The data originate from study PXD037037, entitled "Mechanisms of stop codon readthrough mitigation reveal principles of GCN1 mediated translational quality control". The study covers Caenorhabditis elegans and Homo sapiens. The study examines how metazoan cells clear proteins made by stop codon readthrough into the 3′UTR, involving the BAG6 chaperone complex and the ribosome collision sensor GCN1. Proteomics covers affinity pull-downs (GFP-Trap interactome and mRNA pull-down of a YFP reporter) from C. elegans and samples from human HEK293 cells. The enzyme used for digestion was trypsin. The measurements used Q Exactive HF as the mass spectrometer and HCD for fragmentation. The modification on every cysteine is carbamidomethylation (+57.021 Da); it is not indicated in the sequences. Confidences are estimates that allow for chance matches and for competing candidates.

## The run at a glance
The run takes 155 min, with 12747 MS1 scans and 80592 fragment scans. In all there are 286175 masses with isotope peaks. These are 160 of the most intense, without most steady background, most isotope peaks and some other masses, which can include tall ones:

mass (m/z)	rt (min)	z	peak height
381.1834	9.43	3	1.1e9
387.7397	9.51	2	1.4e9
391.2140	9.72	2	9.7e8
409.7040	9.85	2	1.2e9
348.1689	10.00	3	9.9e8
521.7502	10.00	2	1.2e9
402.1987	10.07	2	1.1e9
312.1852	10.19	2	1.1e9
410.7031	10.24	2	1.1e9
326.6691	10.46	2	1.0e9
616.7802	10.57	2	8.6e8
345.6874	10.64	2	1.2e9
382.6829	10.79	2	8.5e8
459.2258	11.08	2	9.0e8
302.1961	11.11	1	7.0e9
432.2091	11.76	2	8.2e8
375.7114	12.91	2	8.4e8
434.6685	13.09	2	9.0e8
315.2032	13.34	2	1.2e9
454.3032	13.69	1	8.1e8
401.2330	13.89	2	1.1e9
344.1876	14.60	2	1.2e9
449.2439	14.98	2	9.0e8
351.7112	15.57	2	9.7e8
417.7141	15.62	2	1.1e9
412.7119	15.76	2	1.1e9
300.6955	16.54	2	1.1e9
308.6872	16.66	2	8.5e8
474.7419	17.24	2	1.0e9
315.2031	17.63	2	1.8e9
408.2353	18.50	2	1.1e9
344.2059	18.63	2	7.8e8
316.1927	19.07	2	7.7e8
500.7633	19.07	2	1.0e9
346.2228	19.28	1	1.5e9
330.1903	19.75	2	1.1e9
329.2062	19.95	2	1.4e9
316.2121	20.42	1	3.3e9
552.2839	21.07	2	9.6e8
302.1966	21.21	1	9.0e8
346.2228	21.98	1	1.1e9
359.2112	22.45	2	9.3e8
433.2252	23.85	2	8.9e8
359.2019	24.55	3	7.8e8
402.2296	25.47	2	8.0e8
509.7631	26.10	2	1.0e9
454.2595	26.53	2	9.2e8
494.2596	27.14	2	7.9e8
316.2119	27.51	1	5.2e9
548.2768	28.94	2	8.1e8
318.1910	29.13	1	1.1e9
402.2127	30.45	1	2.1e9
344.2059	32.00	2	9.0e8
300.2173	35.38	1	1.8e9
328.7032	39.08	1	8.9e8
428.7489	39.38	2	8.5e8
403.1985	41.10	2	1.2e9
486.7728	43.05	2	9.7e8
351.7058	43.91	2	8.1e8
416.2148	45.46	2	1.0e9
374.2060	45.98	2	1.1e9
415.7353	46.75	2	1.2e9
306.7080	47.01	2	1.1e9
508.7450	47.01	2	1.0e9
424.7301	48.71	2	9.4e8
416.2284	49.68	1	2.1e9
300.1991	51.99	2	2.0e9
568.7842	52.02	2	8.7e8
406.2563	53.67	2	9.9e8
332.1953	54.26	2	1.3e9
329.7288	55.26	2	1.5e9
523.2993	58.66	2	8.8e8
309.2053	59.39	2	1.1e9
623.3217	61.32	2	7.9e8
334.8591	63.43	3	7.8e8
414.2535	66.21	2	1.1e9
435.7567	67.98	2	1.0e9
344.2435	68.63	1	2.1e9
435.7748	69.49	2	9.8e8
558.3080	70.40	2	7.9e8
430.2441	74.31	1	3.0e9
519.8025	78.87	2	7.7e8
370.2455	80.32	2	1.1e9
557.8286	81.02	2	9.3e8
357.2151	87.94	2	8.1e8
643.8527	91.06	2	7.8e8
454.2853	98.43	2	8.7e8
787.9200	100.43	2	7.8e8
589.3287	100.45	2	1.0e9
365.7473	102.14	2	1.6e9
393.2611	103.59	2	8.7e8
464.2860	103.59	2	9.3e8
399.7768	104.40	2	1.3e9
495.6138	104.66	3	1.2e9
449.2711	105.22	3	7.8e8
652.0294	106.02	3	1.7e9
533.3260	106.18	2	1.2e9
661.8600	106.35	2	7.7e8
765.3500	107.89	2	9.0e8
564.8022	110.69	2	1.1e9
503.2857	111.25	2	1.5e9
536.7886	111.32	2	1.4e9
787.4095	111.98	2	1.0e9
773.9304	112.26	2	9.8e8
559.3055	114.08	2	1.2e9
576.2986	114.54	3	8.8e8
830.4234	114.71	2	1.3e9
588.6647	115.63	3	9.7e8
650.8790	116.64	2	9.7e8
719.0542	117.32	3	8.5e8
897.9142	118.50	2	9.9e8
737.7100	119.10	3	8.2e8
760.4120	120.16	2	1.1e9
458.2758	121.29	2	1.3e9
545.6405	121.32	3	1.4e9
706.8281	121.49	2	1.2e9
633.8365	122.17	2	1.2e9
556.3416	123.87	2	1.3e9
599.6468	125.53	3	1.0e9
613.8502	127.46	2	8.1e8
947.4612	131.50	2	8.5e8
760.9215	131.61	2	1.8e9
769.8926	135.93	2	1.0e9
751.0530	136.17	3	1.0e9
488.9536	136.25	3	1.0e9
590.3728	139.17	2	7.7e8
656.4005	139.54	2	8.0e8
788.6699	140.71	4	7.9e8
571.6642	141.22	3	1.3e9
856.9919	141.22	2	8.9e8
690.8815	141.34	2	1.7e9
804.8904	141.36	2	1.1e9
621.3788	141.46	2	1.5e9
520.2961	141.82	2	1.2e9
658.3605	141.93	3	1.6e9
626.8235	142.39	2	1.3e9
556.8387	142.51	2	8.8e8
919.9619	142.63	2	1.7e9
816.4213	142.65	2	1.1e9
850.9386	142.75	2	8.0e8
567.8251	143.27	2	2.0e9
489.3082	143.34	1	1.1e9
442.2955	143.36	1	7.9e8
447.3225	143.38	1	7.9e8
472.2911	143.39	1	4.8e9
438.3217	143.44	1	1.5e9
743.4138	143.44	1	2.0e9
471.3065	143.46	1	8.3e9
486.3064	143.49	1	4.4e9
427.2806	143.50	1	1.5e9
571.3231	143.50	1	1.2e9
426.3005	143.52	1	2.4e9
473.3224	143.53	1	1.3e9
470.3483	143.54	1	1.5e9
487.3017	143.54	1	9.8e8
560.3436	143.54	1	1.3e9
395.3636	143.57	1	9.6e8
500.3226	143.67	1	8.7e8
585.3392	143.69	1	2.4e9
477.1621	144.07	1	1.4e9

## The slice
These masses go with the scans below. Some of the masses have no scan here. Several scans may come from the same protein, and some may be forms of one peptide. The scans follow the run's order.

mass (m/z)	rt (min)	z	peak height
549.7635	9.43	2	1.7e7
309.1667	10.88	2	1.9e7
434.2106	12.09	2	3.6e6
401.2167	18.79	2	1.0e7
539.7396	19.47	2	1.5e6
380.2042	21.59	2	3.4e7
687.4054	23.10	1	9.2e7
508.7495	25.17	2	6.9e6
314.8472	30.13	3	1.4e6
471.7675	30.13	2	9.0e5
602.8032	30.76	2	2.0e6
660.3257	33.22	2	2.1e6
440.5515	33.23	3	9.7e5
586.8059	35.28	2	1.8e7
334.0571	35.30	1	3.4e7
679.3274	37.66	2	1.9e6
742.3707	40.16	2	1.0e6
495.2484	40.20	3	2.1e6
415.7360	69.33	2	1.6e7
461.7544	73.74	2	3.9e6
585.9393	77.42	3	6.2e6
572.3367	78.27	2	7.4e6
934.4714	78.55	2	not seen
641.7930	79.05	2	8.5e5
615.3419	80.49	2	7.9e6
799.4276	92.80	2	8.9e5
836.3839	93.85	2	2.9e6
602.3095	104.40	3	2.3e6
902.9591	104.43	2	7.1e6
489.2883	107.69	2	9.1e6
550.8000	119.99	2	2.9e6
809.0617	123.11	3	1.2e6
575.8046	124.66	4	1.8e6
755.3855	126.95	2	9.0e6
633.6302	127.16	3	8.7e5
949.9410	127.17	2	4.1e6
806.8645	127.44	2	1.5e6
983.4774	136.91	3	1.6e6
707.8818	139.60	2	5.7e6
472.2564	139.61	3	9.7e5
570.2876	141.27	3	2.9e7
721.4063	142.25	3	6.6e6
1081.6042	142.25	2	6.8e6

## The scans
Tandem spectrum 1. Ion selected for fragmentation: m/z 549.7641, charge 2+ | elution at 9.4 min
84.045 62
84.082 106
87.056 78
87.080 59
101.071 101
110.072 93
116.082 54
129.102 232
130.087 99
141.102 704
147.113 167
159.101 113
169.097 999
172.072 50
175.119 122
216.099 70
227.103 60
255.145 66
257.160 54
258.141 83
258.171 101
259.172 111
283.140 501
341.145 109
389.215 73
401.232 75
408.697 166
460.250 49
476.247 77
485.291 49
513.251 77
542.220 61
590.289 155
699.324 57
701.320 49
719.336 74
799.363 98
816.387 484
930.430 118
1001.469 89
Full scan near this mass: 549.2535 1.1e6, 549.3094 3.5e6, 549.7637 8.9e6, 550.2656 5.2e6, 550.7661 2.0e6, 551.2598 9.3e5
Hits:
  PANPENSNQK: 99%
Explained peaks: imm E-H2O (84.045), imm K-NH3 (84.082), imm N (87.056), imm Q (101.071), y(1)-H2O+ (129.102), y(1)-NH3+ (130.087), a(2)+ (141.102), y(1)+ (147.113), b(2)+ (169.097), internal PE (227.103), a(3)+ (255.145), y(2)-H2O+ (257.160), b(3)+ (283.140), internal NPE (341.145), y(3)+ (389.215), y(7)++ (408.697), y(4)+ (476.247), internal PENSN (542.220), y(5)+ (590.289), y(6)-H2O+ (701.320), y(6)+ (719.336), y(7)-NH3+ (799.363), y(7)+ (816.387), y(8)+ (930.430), y(9)+ (1001.469)

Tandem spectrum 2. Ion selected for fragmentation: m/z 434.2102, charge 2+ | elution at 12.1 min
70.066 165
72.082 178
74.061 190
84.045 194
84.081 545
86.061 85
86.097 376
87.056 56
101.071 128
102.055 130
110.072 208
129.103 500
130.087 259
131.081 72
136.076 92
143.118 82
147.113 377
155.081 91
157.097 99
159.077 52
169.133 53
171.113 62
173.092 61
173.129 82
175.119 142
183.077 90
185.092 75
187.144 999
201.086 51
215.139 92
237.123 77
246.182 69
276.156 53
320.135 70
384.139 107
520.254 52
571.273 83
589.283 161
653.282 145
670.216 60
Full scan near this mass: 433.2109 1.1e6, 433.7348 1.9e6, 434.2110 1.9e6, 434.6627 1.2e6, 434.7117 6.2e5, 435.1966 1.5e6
Hits:
  TIETM(+15.99)EK: 90%
Explained peaks: a(1)+ (74.061), imm E-H2O (84.045), imm K-NH3 (84.081), imm L/I (86.097), imm E (102.055), y(1)-H2O+ (129.103), y(1)-NH3+ (130.087), y(1)+ (147.113), a(2)+ (187.144), b(2)+ (215.139), y(2)+ (276.156), y(5)-CH4SO+ (589.283), y(5)+ (653.282)

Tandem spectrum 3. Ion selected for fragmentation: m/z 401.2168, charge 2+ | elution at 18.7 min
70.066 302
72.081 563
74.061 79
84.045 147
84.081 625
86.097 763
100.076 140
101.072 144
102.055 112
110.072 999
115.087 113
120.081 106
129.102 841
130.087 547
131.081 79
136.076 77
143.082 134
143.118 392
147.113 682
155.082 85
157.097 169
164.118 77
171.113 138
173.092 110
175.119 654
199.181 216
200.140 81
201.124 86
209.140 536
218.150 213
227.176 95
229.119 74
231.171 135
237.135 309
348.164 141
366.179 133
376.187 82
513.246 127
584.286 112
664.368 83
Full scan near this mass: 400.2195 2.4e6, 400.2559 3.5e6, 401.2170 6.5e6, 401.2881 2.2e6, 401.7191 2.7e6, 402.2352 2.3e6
Hits:
  HVEFAAK: 99%
Explained peaks: imm V (72.081), imm E-H2O (84.045), imm K-NH3 (84.081), imm E (102.055), imm H (110.072), internal AA-CO (115.087), imm F (120.081), y(1)-H2O+ (129.102), y(1)-NH3+ (130.087), internal AA (143.082), y(1)+ (147.113), y(2)-H2O+ (200.140), y(2)-NH3+ (201.124), a(2)+ (209.140), y(2)+ (218.150), internal VE (229.119), b(2)+ (237.135), b(3)-H2O+ (348.164), b(3)+ (366.179), internal VEF (376.187), b(4)+ (513.246), b(5)+ (584.286), y(6)+ (664.368)

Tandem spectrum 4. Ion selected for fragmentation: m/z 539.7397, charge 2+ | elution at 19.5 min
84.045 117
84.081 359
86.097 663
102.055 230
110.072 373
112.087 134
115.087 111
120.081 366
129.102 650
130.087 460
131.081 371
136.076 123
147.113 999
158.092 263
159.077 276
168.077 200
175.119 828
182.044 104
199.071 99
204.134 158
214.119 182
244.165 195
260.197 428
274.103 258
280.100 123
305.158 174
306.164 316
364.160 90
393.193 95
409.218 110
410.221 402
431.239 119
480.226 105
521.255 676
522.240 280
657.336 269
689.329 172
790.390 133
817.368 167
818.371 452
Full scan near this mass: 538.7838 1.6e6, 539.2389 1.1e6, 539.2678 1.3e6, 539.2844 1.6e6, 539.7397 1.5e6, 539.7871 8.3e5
Hits:
  SADM(+15.99)PEHFK selected as M+1: 99%
Explained peaks: imm E-H2O (84.045), imm K-NH3 (84.081), imm E (102.055), imm H (110.072), imm F (120.081), y(1)-H2O+ (129.102), y(1)-NH3+ (130.087), a(2)+ (131.081), y(1)+ (147.113), b(2)+ (159.077), b(3)+ (274.103), internal PEH (364.160), y(3)+ (431.239), y(5)+ (657.336)

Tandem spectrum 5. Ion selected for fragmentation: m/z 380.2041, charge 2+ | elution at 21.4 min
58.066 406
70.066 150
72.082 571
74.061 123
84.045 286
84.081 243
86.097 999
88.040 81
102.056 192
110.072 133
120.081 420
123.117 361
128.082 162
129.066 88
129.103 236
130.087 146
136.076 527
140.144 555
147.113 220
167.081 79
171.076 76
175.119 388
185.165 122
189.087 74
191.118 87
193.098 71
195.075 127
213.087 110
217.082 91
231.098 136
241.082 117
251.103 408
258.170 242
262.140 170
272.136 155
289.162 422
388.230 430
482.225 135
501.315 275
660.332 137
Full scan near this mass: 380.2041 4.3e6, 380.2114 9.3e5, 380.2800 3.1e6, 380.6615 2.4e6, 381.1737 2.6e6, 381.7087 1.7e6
Hits:
  VGGELER: 30%
Explained peaks: imm V (72.082), imm E-H2O (84.045), imm L/I (86.097), imm E (102.056), a(2)+ (129.103), y(1)+ (175.119), y(6)+ (660.332)

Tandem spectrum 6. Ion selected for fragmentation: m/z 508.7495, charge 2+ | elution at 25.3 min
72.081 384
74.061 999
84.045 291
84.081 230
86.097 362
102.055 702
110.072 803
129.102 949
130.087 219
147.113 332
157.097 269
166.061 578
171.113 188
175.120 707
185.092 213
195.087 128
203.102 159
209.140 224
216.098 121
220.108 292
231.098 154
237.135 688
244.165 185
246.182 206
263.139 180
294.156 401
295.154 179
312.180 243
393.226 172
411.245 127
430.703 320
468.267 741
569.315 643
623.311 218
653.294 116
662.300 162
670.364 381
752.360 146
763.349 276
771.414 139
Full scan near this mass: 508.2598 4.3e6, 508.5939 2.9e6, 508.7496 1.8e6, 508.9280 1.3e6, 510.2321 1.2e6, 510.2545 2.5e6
Hits:
  GVPTTDDSPK: 99%
Explained peaks: imm V (72.081), imm T (74.061), imm K-NH3 (84.081), a(2)+ (129.102), y(1)-NH3+ (130.087), y(1)+ (147.113), b(2)+ (157.097), y(2)+ (244.165), y(8)++ (430.703), y(6)+ (662.300), y(7)+ (763.349)

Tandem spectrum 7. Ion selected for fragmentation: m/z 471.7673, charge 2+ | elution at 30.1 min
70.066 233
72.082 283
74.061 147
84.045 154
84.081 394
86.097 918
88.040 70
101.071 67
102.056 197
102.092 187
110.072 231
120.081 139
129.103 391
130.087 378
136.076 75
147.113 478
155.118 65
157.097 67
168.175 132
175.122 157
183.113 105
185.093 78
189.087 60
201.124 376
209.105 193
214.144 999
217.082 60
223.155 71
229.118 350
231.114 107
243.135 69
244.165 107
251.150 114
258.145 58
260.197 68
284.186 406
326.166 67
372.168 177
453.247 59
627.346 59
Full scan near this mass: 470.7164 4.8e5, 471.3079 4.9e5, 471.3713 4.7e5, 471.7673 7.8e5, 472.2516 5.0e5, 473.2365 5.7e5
Hits:
  TTLHLTEK: 90%
Explained peaks: a(1)+ (74.061), imm E-H2O (84.045), imm K-NH3 (84.081), imm L/I (86.097), imm E (102.056), imm H (110.072), y(1)-H2O+ (129.103), y(1)-NH3+ (130.087), y(1)+ (147.113), b(2)-H2O+ (185.093), y(2)-H2O+ (258.145), b(4)+ (453.247), y(5)+ (627.346)

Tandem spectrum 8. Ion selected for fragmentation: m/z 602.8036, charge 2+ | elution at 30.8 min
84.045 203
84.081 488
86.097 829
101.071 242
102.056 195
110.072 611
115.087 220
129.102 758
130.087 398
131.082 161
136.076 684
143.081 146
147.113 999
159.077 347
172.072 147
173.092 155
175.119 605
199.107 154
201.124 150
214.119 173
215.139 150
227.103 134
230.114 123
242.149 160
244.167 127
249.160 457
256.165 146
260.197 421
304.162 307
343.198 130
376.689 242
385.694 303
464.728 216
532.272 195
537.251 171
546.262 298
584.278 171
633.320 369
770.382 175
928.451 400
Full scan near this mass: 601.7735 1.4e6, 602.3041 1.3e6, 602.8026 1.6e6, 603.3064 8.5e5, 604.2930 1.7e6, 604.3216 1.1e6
Hits:
  LYGTHTVEER: 99%
Explained peaks: imm E-H2O (84.045), imm L/I (86.097), imm E (102.056), imm H (110.072), internal GT-CO (131.082), imm Y (136.076), internal GT (159.077), y(1)+ (175.119), internal TV (201.124), a(2)+ (249.160), y(2)+ (304.162), y(6)-H2O++ (376.689), y(6)++ (385.694), y(8)++ (464.728), y(4)+ (532.272), y(9)-H2O++ (537.251), y(9)++ (546.262), y(5)+ (633.320), y(6)+ (770.382), y(8)+ (928.451)

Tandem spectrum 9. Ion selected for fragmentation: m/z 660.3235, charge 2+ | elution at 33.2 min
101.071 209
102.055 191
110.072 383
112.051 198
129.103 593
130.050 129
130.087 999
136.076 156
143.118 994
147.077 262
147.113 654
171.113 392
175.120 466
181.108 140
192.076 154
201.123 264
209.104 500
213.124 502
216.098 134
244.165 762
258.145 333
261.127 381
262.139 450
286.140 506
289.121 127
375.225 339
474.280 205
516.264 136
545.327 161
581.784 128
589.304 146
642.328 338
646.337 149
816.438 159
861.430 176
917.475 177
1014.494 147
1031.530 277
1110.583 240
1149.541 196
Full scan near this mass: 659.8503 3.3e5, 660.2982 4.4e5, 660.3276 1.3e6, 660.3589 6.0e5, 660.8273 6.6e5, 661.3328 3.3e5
Hits:
  GISSNSQTSDVPK: 90%
Explained peaks: imm Q (101.071), y(1)-H2O+ (129.103), y(1)-NH3+ (130.087), a(2)+ (143.118), y(1)+ (147.113), b(2)+ (171.113), y(2)+ (244.165), b(3)+ (258.145), y(6)+ (646.337), y(8)+ (861.430), y(11)+ (1149.541)

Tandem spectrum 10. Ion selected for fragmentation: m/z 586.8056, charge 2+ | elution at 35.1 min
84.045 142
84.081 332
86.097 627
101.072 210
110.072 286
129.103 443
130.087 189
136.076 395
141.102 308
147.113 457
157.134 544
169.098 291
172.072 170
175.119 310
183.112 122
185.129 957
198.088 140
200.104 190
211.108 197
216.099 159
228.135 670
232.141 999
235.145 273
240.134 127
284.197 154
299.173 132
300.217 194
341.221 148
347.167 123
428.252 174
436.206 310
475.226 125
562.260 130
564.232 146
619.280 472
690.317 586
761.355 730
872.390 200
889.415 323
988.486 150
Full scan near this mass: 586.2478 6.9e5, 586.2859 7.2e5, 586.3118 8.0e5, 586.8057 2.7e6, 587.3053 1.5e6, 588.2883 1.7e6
Hits:
  ALVQAAGSGAN(+0.98)GR: 99%
Explained peaks: imm Q-NH3 (84.045), imm L/I (86.097), imm Q (101.072), a(2)+ (157.134), y(1)+ (175.119), b(2)+ (185.129), internal AGS-H2O (198.088), internal QA (200.104), internal AGS (216.099), internal VQ (228.135), y(2)+ (232.141), b(3)+ (284.197), internal VQA (299.173), internal LVQ (341.221), y(3)+ (347.167), y(10)-H2O++ (436.206), y(5)+ (475.226), y(6)+ (562.260), y(7)+ (619.280), y(8)+ (690.317), y(9)+ (761.355), y(10)-NH3+ (872.390), y(10)+ (889.415), y(11)+ (988.486)

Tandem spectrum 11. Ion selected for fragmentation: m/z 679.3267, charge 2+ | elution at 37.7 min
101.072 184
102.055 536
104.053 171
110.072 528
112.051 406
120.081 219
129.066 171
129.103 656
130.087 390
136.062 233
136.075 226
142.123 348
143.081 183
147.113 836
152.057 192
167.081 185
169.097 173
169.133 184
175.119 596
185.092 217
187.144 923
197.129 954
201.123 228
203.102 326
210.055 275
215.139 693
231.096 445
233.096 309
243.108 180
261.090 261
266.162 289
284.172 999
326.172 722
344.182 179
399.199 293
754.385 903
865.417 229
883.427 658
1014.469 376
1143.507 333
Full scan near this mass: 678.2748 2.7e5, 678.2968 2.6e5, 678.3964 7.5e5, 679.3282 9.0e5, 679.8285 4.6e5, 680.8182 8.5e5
Hits:
  LTEMEGGQIDHK: 99%
Explained peaks: imm Q (101.072), imm E (102.055), imm M (104.053), imm H (110.072), y(1)-H2O+ (129.103), y(1)-NH3+ (130.087), y(1)+ (147.113), a(2)+ (187.144), b(2)-H2O+ (197.129), internal TE-CO (203.102), b(2)+ (215.139), internal TE (231.096), internal EM-CO (233.096), internal GGQ (243.108), internal EM (261.090), y(2)-H2O+ (266.162), y(2)+ (284.172), b(3)-H2O+ (326.172), b(3)+ (344.182), y(3)+ (399.199), y(7)+ (754.385), y(8)-H2O+ (865.417), y(8)+ (883.427), y(9)+ (1014.469), y(10)+ (1143.507)

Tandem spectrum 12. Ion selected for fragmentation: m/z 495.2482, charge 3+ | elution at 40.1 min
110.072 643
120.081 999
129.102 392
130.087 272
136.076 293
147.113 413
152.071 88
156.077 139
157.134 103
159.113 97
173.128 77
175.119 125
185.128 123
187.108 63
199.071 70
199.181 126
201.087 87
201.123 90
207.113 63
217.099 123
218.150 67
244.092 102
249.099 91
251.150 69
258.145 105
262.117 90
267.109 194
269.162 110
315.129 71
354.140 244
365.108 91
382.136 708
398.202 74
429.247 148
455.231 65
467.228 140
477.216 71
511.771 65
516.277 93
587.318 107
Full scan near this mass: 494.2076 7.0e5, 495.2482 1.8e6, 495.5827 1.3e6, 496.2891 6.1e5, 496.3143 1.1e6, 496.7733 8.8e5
Hits:
  FNEALANHASPGQK: 99%
Explained peaks: imm H (110.072), imm F (120.081), y(1)-H2O+ (129.102), y(1)-NH3+ (130.087), y(1)+ (147.113), internal AL-CO (157.134), internal AL (185.128), internal EA (201.087), internal NE (244.092), y(2)-NH3+ (258.145), b(2)+ (262.117), internal NEA (315.129), y(4)+ (429.247), y(9)++ (455.231), y(10)++ (511.771), y(5)+ (516.277), y(6)+ (587.318)

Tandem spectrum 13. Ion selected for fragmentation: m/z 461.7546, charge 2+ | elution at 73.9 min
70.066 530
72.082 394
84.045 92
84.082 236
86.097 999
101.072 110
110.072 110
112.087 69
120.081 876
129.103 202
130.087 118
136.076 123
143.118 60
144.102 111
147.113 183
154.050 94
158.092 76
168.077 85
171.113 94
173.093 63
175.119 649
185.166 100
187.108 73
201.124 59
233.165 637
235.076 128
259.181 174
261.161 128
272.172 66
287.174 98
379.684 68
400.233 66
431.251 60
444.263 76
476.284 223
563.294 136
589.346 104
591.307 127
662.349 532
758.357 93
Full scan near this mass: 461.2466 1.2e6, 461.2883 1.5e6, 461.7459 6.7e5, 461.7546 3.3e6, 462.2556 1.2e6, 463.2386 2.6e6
Hits:
  FIADITSR: 98%
Explained peaks: imm L/I (86.097), imm R-NH3 (112.087), imm F (120.081), y(1)-NH3+ (158.092), y(1)+ (175.119), a(2)+ (233.165), b(2)+ (261.161), y(4)+ (476.284), y(5)+ (591.307), y(6)+ (662.349)

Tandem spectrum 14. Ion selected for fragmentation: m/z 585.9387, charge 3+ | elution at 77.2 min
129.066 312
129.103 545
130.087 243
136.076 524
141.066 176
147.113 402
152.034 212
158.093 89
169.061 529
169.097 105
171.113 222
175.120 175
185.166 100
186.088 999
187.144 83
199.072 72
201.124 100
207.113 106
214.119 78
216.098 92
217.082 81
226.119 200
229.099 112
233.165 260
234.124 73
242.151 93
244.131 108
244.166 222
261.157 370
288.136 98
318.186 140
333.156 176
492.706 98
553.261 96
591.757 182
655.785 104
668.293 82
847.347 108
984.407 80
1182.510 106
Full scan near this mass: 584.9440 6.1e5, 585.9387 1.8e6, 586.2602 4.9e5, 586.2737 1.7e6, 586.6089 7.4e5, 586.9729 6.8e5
Hits:
  GQFLGAPTH(+15.99)YDYENK: 45%
Explained peaks: internal GA (129.066), y(1)-H2O+ (129.103), y(1)-NH3+ (130.087), imm Y (136.076), y(1)+ (147.113), a(2)+ (158.093), b(2)-NH3+ (169.061), internal AP (169.097), internal LG (171.113), b(2)+ (186.088), internal GAP (226.119), internal LGA (242.151), y(2)-NH3+ (244.131), y(2)+ (261.157), b(3)+ (333.156), y(7)++ (492.706), y(4)+ (553.261), y(9)++ (591.757), y(11)++ (655.785), y(5)+ (668.293), y(7)+ (984.407), y(9)+ (1182.510)

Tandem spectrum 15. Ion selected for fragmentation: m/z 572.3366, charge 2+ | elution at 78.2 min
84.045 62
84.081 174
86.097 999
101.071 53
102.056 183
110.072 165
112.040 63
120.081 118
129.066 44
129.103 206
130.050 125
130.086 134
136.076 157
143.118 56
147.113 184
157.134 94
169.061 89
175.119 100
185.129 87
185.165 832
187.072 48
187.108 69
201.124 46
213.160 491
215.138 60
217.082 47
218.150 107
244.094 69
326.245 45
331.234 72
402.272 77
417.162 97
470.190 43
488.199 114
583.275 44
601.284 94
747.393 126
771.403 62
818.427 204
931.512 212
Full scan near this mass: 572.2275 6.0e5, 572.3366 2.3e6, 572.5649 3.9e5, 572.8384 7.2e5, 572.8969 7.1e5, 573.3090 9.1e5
Hits:
  IVIASEEAIAK: 99%
Explained peaks: imm E-H2O (84.045), imm K-NH3 (84.081), imm L/I (86.097), imm E (102.056), y(1)-H2O+ (129.103), y(1)-NH3+ (130.086), y(1)+ (147.113), internal IA-CO (157.134), internal IA (185.129), a(2)+ (185.165), y(2)-NH3+ (201.124), b(2)+ (213.160), internal SE (217.082), y(2)+ (218.150), b(3)+ (326.245), y(3)+ (331.234), y(4)+ (402.272), internal ASEE (417.162), y(7)+ (747.393), y(8)+ (818.427), y(9)+ (931.512)

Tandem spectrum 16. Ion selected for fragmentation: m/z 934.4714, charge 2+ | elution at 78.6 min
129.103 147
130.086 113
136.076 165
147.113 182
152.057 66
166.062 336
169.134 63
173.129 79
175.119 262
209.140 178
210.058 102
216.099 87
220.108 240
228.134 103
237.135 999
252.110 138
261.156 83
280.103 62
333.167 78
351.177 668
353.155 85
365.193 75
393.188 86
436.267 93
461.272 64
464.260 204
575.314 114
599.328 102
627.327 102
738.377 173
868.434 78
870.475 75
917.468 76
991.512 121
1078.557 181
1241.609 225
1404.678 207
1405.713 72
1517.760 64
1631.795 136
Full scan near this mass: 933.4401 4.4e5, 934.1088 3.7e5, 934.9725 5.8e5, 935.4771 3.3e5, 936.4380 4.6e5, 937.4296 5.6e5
Hits:
  VHNLYYSGPVYNNTVK: 99%
Explained peaks: y(1)-H2O+ (129.103), y(1)-NH3+ (130.086), imm Y (136.076), y(1)+ (147.113), a(2)+ (209.140), internal NT (216.099), internal NL (228.134), b(2)+ (237.135), internal HN (252.110), b(3)-H2O+ (333.167), b(3)+ (351.177), internal HNL (365.193), a(4)+ (436.267), y(4)+ (461.272), b(4)+ (464.260), y(5)+ (575.314), a(5)+ (599.328), b(5)+ (627.327), y(6)+ (738.377), y(8)-NH3+ (917.468), y(9)+ (991.512), y(10)+ (1078.557), y(11)+ (1241.609), y(12)+ (1404.678), y(13)+ (1517.760), y(14)+ (1631.795)

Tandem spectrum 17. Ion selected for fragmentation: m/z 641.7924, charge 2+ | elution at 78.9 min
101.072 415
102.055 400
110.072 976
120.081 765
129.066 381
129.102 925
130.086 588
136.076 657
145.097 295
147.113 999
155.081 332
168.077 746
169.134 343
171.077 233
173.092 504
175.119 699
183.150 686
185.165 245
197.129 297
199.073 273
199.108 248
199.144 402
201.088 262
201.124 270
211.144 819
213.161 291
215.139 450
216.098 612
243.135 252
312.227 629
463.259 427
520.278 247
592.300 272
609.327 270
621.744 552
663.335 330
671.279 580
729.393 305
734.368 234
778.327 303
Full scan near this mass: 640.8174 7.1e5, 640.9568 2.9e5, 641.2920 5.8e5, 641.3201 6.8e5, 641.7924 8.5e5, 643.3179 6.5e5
Hits: unidentified

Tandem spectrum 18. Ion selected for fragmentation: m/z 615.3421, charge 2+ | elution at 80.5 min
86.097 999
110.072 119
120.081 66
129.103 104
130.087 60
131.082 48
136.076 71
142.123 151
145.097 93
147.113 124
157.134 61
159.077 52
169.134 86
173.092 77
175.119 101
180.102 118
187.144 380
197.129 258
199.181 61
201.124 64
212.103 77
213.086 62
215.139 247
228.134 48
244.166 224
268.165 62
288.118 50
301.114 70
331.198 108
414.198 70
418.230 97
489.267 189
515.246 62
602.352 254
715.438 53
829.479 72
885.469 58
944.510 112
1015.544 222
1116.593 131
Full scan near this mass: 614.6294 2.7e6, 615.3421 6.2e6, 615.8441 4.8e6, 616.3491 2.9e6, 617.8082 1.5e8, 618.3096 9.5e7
Hits:
  ITADNIIASSPK: 99%
Explained peaks: imm L/I (86.097), y(1)-H2O+ (129.103), y(1)-NH3+ (130.087), internal AS-CO (131.082), internal TA-CO (145.097), y(1)+ (147.113), internal AS (159.077), internal TA (173.092), a(2)+ (187.144), b(2)-H2O+ (197.129), b(2)+ (215.139), internal NI (228.134), y(2)+ (244.166), b(3)-H2O+ (268.165), internal TAD (288.118), internal ADN (301.114), y(3)+ (331.198), internal ADNI (414.198), y(4)+ (418.230), y(5)+ (489.267), b(5)+ (515.246), y(6)+ (602.352), y(7)+ (715.438), y(8)+ (829.479), y(9)+ (944.510), y(10)+ (1015.544), y(11)+ (1116.593)

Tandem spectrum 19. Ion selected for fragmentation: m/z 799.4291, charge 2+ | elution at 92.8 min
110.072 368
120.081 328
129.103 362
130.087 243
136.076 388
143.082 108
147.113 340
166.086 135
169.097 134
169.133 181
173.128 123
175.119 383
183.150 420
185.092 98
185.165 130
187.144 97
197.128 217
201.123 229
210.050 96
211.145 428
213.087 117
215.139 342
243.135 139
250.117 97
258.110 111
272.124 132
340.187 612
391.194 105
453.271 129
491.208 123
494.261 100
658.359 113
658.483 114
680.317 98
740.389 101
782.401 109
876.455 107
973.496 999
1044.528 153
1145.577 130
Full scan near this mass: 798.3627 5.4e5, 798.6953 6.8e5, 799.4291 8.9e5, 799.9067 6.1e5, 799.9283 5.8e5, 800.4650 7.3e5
Hits:
  PLEITAPPVSASNSSK: 99%
Explained peaks: y(1)-H2O+ (129.103), y(1)-NH3+ (130.087), y(1)+ (147.113), internal AP (169.097), internal PV-CO (169.133), a(2)+ (183.150), internal IT-CO (187.144), internal PV (197.128), b(2)+ (211.145), internal IT (215.139), internal LE (243.135), b(3)+ (340.187), b(4)+ (453.271), y(7)+ (680.317), y(10)+ (973.496), y(11)+ (1044.528), y(12)+ (1145.577)

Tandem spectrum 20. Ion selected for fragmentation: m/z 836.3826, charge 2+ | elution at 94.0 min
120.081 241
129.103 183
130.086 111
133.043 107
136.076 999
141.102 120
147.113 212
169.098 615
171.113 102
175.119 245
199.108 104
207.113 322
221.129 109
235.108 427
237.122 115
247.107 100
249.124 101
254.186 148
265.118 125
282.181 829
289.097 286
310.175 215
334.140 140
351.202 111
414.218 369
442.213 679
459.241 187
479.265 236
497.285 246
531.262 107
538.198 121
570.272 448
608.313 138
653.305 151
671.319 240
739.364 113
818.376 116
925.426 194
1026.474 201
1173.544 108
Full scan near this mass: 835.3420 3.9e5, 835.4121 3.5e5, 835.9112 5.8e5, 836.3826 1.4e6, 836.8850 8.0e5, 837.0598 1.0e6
Hits:
  YAYTFTGEGSDAVYK: 99%
Explained peaks: imm F (120.081), y(1)-H2O+ (129.103), y(1)-NH3+ (130.086), imm Y (136.076), y(1)+ (147.113), a(2)+ (207.113), b(2)+ (235.108), y(2)+ (310.175), y(7)+ (739.364), y(9)+ (925.426), y(10)+ (1026.474), y(11)+ (1173.544)

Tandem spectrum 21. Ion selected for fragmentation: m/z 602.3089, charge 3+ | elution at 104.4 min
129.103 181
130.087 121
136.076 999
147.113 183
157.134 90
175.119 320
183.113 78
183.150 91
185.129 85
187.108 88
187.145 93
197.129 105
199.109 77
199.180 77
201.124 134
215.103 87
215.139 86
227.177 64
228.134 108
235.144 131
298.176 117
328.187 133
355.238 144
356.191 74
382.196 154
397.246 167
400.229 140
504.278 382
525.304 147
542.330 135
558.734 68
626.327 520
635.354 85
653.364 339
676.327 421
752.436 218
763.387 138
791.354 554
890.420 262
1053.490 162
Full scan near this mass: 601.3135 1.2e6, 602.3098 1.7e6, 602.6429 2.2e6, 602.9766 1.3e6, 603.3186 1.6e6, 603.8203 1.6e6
Hits:
  TPVVQQVYVDGDSLER: 99%
Explained peaks: imm Y (136.076), y(1)+ (175.119), internal SL-H2O (183.113), internal VD-CO (187.108), internal PV (197.129), b(2)+ (199.109), internal SL (201.124), internal VD (215.103), internal VQ (228.134), b(3)+ (298.176), internal VQQ (356.191), b(4)+ (397.246), y(4)+ (504.278), b(5)+ (525.304), b(6)-H2O+ (635.354), b(6)+ (653.364), y(6)+ (676.327), b(7)+ (752.436), y(7)+ (791.354), y(8)+ (890.420), y(9)+ (1053.490)

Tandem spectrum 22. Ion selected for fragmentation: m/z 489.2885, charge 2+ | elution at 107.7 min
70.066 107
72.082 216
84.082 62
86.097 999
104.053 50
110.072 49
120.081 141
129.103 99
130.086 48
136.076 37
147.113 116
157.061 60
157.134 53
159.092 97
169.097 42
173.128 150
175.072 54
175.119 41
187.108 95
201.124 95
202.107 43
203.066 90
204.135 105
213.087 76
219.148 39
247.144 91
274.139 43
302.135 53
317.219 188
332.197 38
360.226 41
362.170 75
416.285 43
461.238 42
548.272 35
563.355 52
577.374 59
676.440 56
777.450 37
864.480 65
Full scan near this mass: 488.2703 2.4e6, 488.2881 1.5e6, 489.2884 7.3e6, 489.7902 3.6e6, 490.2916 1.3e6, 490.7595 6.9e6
Hits:
  SDVVFLAVK: 99%
Explained peaks: imm V (72.082), imm K-NH3 (84.082), imm L/I (86.097), imm F (120.081), y(1)-H2O+ (129.103), y(1)-NH3+ (130.086), y(1)+ (147.113), a(2)+ (175.072), b(2)+ (203.066), internal VF-CO (219.148), internal VF (247.144), a(3)+ (274.139), b(3)+ (302.135), y(3)+ (317.219), internal FLA (332.197), internal VFL (360.226), internal DVVF (461.238), b(5)+ (548.272), y(5)+ (577.374), y(6)+ (676.440)

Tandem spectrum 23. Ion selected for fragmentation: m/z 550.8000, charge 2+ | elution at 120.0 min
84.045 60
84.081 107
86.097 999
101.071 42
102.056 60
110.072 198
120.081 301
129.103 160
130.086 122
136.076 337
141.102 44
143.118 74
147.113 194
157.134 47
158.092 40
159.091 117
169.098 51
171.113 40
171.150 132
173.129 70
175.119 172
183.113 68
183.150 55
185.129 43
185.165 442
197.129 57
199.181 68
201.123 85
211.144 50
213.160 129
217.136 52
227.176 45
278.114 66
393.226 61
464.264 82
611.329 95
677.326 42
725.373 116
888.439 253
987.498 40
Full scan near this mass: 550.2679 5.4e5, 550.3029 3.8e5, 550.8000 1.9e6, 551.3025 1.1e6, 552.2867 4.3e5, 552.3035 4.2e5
Hits:
  LVYNFAFAR: 99%
Explained peaks: imm L/I (86.097), imm F (120.081), imm Y (136.076), y(1)-NH3+ (158.092), y(1)+ (175.119), a(2)+ (185.165), b(2)+ (213.160), internal YN (278.114), y(3)+ (393.226), y(4)+ (464.264), y(5)+ (611.329), y(6)+ (725.373), y(7)+ (888.439), y(8)+ (987.498)

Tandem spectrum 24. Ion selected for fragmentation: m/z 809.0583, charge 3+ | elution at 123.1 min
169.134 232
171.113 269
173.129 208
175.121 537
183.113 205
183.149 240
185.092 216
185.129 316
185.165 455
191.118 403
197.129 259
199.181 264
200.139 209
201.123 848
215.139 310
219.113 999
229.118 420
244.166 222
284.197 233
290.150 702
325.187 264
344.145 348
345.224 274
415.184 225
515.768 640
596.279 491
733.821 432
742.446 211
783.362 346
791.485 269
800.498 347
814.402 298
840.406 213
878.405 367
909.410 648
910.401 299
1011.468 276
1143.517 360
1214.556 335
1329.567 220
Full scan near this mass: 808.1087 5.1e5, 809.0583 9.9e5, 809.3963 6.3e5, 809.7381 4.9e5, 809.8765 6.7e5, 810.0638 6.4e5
Hits:
  FAAIDDLIVHDAPHPTDGYSNR selected as M+1: 99%
Explained peaks: y(1)+ (175.121), a(2)+ (191.118), b(2)+ (219.113), b(3)+ (290.150), internal IDD (344.145), internal AIDD (415.184), y(5)+ (596.279), y(13)++ (733.821), y(14)++ (783.362), y(8)+ (909.410), y(18)++ (1011.468), y(10)+ (1143.517), y(11)+ (1214.556), y(12)+ (1329.567)

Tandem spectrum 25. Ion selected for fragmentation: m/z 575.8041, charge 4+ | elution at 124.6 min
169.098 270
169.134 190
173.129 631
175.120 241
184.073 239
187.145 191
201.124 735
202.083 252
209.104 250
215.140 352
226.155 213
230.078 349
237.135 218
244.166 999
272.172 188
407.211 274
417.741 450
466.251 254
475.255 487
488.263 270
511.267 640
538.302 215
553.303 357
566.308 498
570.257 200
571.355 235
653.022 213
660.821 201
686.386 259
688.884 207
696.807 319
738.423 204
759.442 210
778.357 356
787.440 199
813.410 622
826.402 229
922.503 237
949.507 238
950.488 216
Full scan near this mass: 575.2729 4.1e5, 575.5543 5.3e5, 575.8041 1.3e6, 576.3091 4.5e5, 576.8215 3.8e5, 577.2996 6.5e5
Hits:
  NDLMNVHVSLILHPNATGEPK selected as M+1: 90%
Explained peaks: a(2)+ (202.083), y(2)-H2O+ (226.155), b(2)+ (230.078), y(2)+ (244.166), y(8)++ (407.211), y(15)+++ (538.302), internal PNATGE (570.257), y(18)+++ (653.022), y(13)++ (688.884), y(14)++ (738.423), y(8)+ (813.410), y(9)+ (950.488)

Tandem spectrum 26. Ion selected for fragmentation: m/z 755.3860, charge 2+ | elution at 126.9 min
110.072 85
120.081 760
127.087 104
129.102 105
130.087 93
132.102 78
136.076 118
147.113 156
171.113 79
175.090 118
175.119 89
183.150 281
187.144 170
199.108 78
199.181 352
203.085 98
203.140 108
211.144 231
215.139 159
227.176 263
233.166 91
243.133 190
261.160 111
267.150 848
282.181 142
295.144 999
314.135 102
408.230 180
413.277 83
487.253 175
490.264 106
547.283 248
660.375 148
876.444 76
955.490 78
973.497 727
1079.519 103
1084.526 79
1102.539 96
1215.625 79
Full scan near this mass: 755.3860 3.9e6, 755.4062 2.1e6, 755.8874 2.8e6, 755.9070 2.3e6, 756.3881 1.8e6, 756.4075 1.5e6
Hits:
  FFLEPTDLGGGAASK: 99%
Explained peaks: imm F (120.081), y(1)-H2O+ (129.102), y(1)-NH3+ (130.087), y(1)+ (147.113), internal LG (171.113), internal PT (199.108), internal LE-CO (215.139), internal FL-CO (233.166), internal LE (243.133), internal FL (261.160), a(2)+ (267.150), b(2)+ (295.144), internal PTD (314.135), b(3)+ (408.230), y(11)++ (487.253), y(6)+ (490.264), y(7)+ (547.283), y(8)+ (660.375), y(10)+ (876.444), y(11)-H2O+ (955.490), y(11)+ (973.497), y(12)-H2O+ (1084.526), y(12)+ (1102.539), y(13)+ (1215.625)

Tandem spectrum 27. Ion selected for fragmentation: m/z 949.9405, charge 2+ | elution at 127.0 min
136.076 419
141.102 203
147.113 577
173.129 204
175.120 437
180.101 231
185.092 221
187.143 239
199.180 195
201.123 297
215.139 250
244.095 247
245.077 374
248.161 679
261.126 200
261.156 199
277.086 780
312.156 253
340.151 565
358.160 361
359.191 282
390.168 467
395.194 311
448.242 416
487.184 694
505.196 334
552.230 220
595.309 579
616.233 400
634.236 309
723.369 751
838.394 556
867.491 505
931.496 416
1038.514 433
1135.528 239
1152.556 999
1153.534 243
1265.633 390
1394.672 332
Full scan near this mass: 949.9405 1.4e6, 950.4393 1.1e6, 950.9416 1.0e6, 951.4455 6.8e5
Hits:
  EDLM(+15.99)EINSLDGAFAETK: 99%
Explained peaks: y(1)+ (147.113), internal SL-CO (173.129), internal SL (201.123), internal DGA (244.095), b(2)+ (245.077), y(2)+ (248.161), internal LM(+15.99) (261.126), internal M(+15.99)E (277.086), b(3)-H2O+ (340.151), b(3)+ (358.160), y(3)-H2O+ (359.191), internal LM(+15.99)E (390.168), y(4)+ (448.242), b(4)-H2O+ (487.184), b(4)+ (505.196), y(5)+ (595.309), b(5)-H2O+ (616.233), b(5)+ (634.236), y(7)+ (723.369), y(8)+ (838.394), y(10)+ (1038.514), y(11)-NH3+ (1135.528), y(11)+ (1152.556), y(12)+ (1265.633), y(13)+ (1394.672)

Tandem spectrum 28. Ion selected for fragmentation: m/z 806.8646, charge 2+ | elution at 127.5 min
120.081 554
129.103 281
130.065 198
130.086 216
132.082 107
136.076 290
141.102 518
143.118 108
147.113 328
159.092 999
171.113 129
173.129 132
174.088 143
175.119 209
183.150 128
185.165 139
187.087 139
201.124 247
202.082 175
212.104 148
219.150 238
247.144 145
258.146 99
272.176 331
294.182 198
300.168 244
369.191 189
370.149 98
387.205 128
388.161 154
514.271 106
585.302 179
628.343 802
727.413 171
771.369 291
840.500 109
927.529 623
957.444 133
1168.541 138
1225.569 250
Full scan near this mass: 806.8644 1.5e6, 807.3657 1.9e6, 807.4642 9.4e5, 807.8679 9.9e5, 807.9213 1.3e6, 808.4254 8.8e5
Hits:
  NSWGPNWGEAGYFK: 99%
Explained peaks: imm F (120.081), y(1)-H2O+ (129.103), y(1)-NH3+ (130.086), imm Y (136.076), y(1)+ (147.113), imm W (159.092), a(2)+ (174.088), b(2)+ (202.082), internal PN (212.104), y(2)+ (294.182), b(3)-H2O+ (370.149), b(3)+ (388.161), y(4)+ (514.271), y(5)+ (585.302), y(7)+ (771.369), y(8)+ (957.444), y(10)+ (1168.541), y(11)+ (1225.569)

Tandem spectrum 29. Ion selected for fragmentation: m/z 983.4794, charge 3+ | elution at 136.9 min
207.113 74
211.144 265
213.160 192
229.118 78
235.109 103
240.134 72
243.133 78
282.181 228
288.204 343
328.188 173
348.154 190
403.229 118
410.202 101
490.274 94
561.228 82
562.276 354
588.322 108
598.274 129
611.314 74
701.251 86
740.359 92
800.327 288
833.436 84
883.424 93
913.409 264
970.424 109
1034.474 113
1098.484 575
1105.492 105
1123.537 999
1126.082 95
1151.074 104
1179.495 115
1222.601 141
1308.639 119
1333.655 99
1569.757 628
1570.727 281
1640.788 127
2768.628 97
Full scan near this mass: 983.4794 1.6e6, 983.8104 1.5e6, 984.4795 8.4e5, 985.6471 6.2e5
Hits:
  M(+15.99)DHVSDVLGQPIAPSYVPGTQSLYSDR: 90%
Explained peaks: internal PI (211.144), internal VL (213.160), internal PIA (282.181), internal DVL (328.188), internal PSY (348.154), y(10)++ (562.276), b(11)++ (598.274), b(6)+ (701.251), y(6)+ (740.359), b(7)+ (800.327), b(8)+ (913.409), b(9)+ (970.424), b(10)+ (1098.484), y(10)+ (1123.537), y(11)+ (1222.601), b(12)+ (1308.639), y(14)+ (1569.757), y(15)+ (1640.788)

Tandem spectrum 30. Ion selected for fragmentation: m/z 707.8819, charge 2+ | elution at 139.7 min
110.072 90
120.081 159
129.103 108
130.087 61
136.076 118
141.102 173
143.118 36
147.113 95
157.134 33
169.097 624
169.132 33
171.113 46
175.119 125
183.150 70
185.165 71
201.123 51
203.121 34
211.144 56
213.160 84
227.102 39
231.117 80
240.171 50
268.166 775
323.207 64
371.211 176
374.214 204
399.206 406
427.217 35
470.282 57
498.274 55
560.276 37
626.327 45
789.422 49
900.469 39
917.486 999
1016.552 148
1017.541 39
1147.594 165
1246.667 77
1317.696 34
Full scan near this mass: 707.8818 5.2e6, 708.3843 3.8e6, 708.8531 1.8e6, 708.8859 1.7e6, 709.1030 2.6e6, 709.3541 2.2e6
Hits:
  PAVMVPLFADQAR: 99%
Explained peaks: imm F (120.081), a(2)+ (141.102), internal AV-CO (143.118), b(2)+ (169.097), internal AV (171.113), y(1)+ (175.119), internal PL-CO (183.150), internal VM-CO (203.121), internal PL (211.144), internal VM (231.117), a(3)+ (240.171), b(3)+ (268.166), a(4)+ (371.211), y(3)+ (374.214), b(4)+ (399.206), a(5)+ (470.282), b(5)+ (498.274), y(5)+ (560.276), y(8)+ (917.486), y(9)+ (1016.552), y(10)+ (1147.594), y(11)+ (1246.667), y(12)+ (1317.696)

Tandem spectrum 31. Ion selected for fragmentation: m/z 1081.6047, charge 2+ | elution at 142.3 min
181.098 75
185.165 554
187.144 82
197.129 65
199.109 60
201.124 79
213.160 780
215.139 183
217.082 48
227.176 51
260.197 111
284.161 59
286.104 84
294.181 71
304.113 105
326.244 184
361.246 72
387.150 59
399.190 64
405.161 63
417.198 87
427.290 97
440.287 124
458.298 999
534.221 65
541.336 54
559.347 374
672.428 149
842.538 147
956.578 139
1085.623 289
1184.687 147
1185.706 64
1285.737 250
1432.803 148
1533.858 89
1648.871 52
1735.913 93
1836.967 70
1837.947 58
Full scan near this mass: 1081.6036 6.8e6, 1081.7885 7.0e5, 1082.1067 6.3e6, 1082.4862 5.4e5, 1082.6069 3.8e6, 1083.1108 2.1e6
Hits:
  VILTSDTFTVENGLLTPTLK: 99%
Explained peaks: internal TP-H2O (181.098), a(2)+ (185.165), internal LT-CO (187.144), internal LT-H2O (197.129), internal TP (199.109), internal TV (201.124), b(2)+ (213.160), internal LT (215.139), internal DT (217.082), internal IL (227.176), y(2)+ (260.197), internal TSD-H2O (286.104), internal TSD (304.113), b(3)+ (326.244), y(3)+ (361.246), internal TSDT (405.161), internal LTSD (417.198), b(4)+ (427.290), y(4)-H2O+ (440.287), y(4)+ (458.298), y(5)-H2O+ (541.336), y(5)+ (559.347), y(6)+ (672.428), y(8)+ (842.538), y(9)+ (956.578), y(10)+ (1085.623), y(11)+ (1184.687), y(12)+ (1285.737), y(13)+ (1432.803), y(14)+ (1533.858), y(15)+ (1648.871), y(16)+ (1735.913), y(17)+ (1836.967)

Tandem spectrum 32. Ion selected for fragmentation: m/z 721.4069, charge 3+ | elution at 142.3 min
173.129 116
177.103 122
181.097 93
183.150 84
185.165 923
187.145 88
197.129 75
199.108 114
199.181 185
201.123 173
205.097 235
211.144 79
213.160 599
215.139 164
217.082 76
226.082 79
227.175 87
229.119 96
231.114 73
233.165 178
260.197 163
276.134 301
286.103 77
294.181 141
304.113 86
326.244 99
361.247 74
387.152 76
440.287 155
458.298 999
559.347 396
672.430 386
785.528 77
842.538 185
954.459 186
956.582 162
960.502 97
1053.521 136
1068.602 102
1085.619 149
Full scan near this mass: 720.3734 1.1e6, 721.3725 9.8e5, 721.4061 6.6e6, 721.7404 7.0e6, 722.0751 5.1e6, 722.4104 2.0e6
Same neutral mass as scan 31, in a different charge state and at about the same time. Recurring here: scan 31's y(2)+, y(3)+, y(4)+, y(5)+, y(6)+, y(8)+, y(9)+ and y(10)+.
Hits:
  VILTSDTFTVENGLLTPTLK: 99%
Explained peaks: internal TV-CO (173.129), internal TP-H2O (181.097), a(2)+ (185.165), internal LT-CO (187.145), internal LT-H2O (197.129), internal TP (199.108), internal IL-CO (199.181), internal TV (201.123), b(2)+ (213.160), internal LT (215.139), internal DT (217.082), internal IL (227.175), internal VE (229.119), y(2)+ (260.197), internal TSD-H2O (286.103), internal TSD (304.113), b(3)+ (326.244), y(3)+ (361.247), y(4)-H2O+ (440.287), y(4)+ (458.298), y(5)+ (559.347), y(6)+ (672.430), y(8)+ (842.538), y(9)+ (956.582), b(9)-H2O+ (960.502), y(10)-NH3+ (1068.602), y(10)+ (1085.619)

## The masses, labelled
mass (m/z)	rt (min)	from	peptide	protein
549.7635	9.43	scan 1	PANPENSNQK	F23B12.7
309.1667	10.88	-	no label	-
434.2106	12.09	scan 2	TIETM(+15.99)EK	ugt-22
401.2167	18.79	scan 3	HVEFAAK	ugt-22
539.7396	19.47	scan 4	SADM(+15.99)PEHFK selected as M+1	ugt-22
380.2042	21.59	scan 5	VGGELER (only a guess)	sacm-1l, if the peptide is right
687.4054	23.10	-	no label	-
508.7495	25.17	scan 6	GVPTTDDSPK	aars-2
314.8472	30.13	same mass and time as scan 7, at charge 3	TTLHLTEK	sacm-1l
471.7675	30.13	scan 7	TTLHLTEK	sacm-1l
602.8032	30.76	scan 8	LYGTHTVEER	ctps-1
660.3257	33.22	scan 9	GISSNSQTSDVPK	RING-type E3 ubiquitin transferase (A0A1T5HUI7)
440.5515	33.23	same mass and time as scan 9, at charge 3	GISSNSQTSDVPK	RING-type E3 ubiquitin transferase (A0A1T5HUI7)
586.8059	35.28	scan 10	ALVQAAGSGAN(+0.98)GR	his-24
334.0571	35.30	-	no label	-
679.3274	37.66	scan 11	LTEMEGGQIDHK	letm-1
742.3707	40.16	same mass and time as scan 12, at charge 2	FNEALANHASPGQK	SRP54-type proteins GTP-binding domain-containing protein (G4RYA5)
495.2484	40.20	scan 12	FNEALANHASPGQK	SRP54-type proteins GTP-binding domain-containing protein (G4RYA5)
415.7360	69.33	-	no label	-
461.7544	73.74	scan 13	FIADITSR	acs-22
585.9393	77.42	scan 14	GQFLGAPTH(+15.99)YDYENK (only a guess)	cox-4, if the peptide is right
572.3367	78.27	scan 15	IVIASEEAIAK	aars-2
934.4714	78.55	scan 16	VHNLYYSGPVYNNTVK	R53.4
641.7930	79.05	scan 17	no label	-
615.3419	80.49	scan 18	ITADNIIASSPK	pycr-1
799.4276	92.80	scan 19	PLEITAPPVSASNSSK	RING-type E3 ubiquitin transferase (A0A1T5HUI7)
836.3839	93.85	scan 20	YAYTFTGEGSDAVYK	aars-2
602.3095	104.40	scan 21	TPVVQQVYVDGDSLER	acs-5
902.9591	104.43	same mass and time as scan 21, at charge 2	TPVVQQVYVDGDSLER	acs-5
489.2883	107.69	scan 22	SDVVFLAVK	pycr-1
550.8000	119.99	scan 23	LVYNFAFAR	acs-5
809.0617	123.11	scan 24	FAAIDDLIVHDAPHPTDGYSNR selected as M+1	RING-type E3 ubiquitin transferase (A0A1T5HUI7)
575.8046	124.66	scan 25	NDLMNVHVSLILHPNATGEPK selected as M+1	ctps-1
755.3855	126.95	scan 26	FFLEPTDLGGGAASK	sacm-1l
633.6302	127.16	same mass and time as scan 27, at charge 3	EDLM(+15.99)EINSLDGAFAETK	letm-1
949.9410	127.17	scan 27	EDLM(+15.99)EINSLDGAFAETK	letm-1
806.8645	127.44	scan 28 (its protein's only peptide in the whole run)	NSWGPNWGEAGYFK	tag-196 (rests on one peptide)
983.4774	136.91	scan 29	M(+15.99)DHVSDVLGQPIAPSYVPGTQSLYSDR	a variant or close relative of ugt-22
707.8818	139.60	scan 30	PAVMVPLFADQAR	ugt-22
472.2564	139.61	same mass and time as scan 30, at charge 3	PAVMVPLFADQAR	ugt-22
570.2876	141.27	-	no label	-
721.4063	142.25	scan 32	VILTSDTFTVENGLLTPTLK	acs-5
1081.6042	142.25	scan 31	VILTSDTFTVENGLLTPTLK	acs-5

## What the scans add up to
- Scans 2, 3, 4, 29 and 30: 5 peptides of UDP-glucuronosyltransferase (ugt-22, Q9U3Q6) or of its close relatives.
- Scans 6, 15 and 20: 3 peptides of Alanine--tRNA ligase, cytoplasmic (aars-2, O01541). These scans cover residues 478-502 and 738-748 of its 968 residues.
- Scans 7 and 26: 2 peptides of Phosphatidylinositol-3-phosphatase SAC1 (sacm-1l, Q93641). These scans cover residues 23-37 and 115-122 of its 598 residues. Scan 5 may belong here too.
- Scans 8 and 25: 2 peptides of CTP synthase (ctps-1, A0A8S4QD99). These scans cover residues 197-217 and 498-507 of its 690 residues.
- Scans 9, 19 and 24: 3 peptides of RING-type E3 ubiquitin transferase (CELE_H05L14.2, A0A1T5HUI7). These scans cover residues 41-53, 571-586 and 1163-1184 of its 1624 residues.
- Scans 11 and 27: 2 peptides of Mitochondrial proton/calcium exchanger protein (letm-1, Q9XVM0). These scans cover residues 393-404 and 537-553 of its 784 residues.
- Scans 18 and 22: 2 peptides of Pyrroline-5-carboxylate reductase (pycr-1, Q21544). These scans cover residues 25-36 and 63-71 of its 293 residues.
- Scans 21, 23, 31 and 32: 3 peptides of Long-chain-fatty-acid--CoA ligase (acs-5, Q9XWD1). These scans cover residues 375-383, 567-582 and 644-663 of its 687 residues.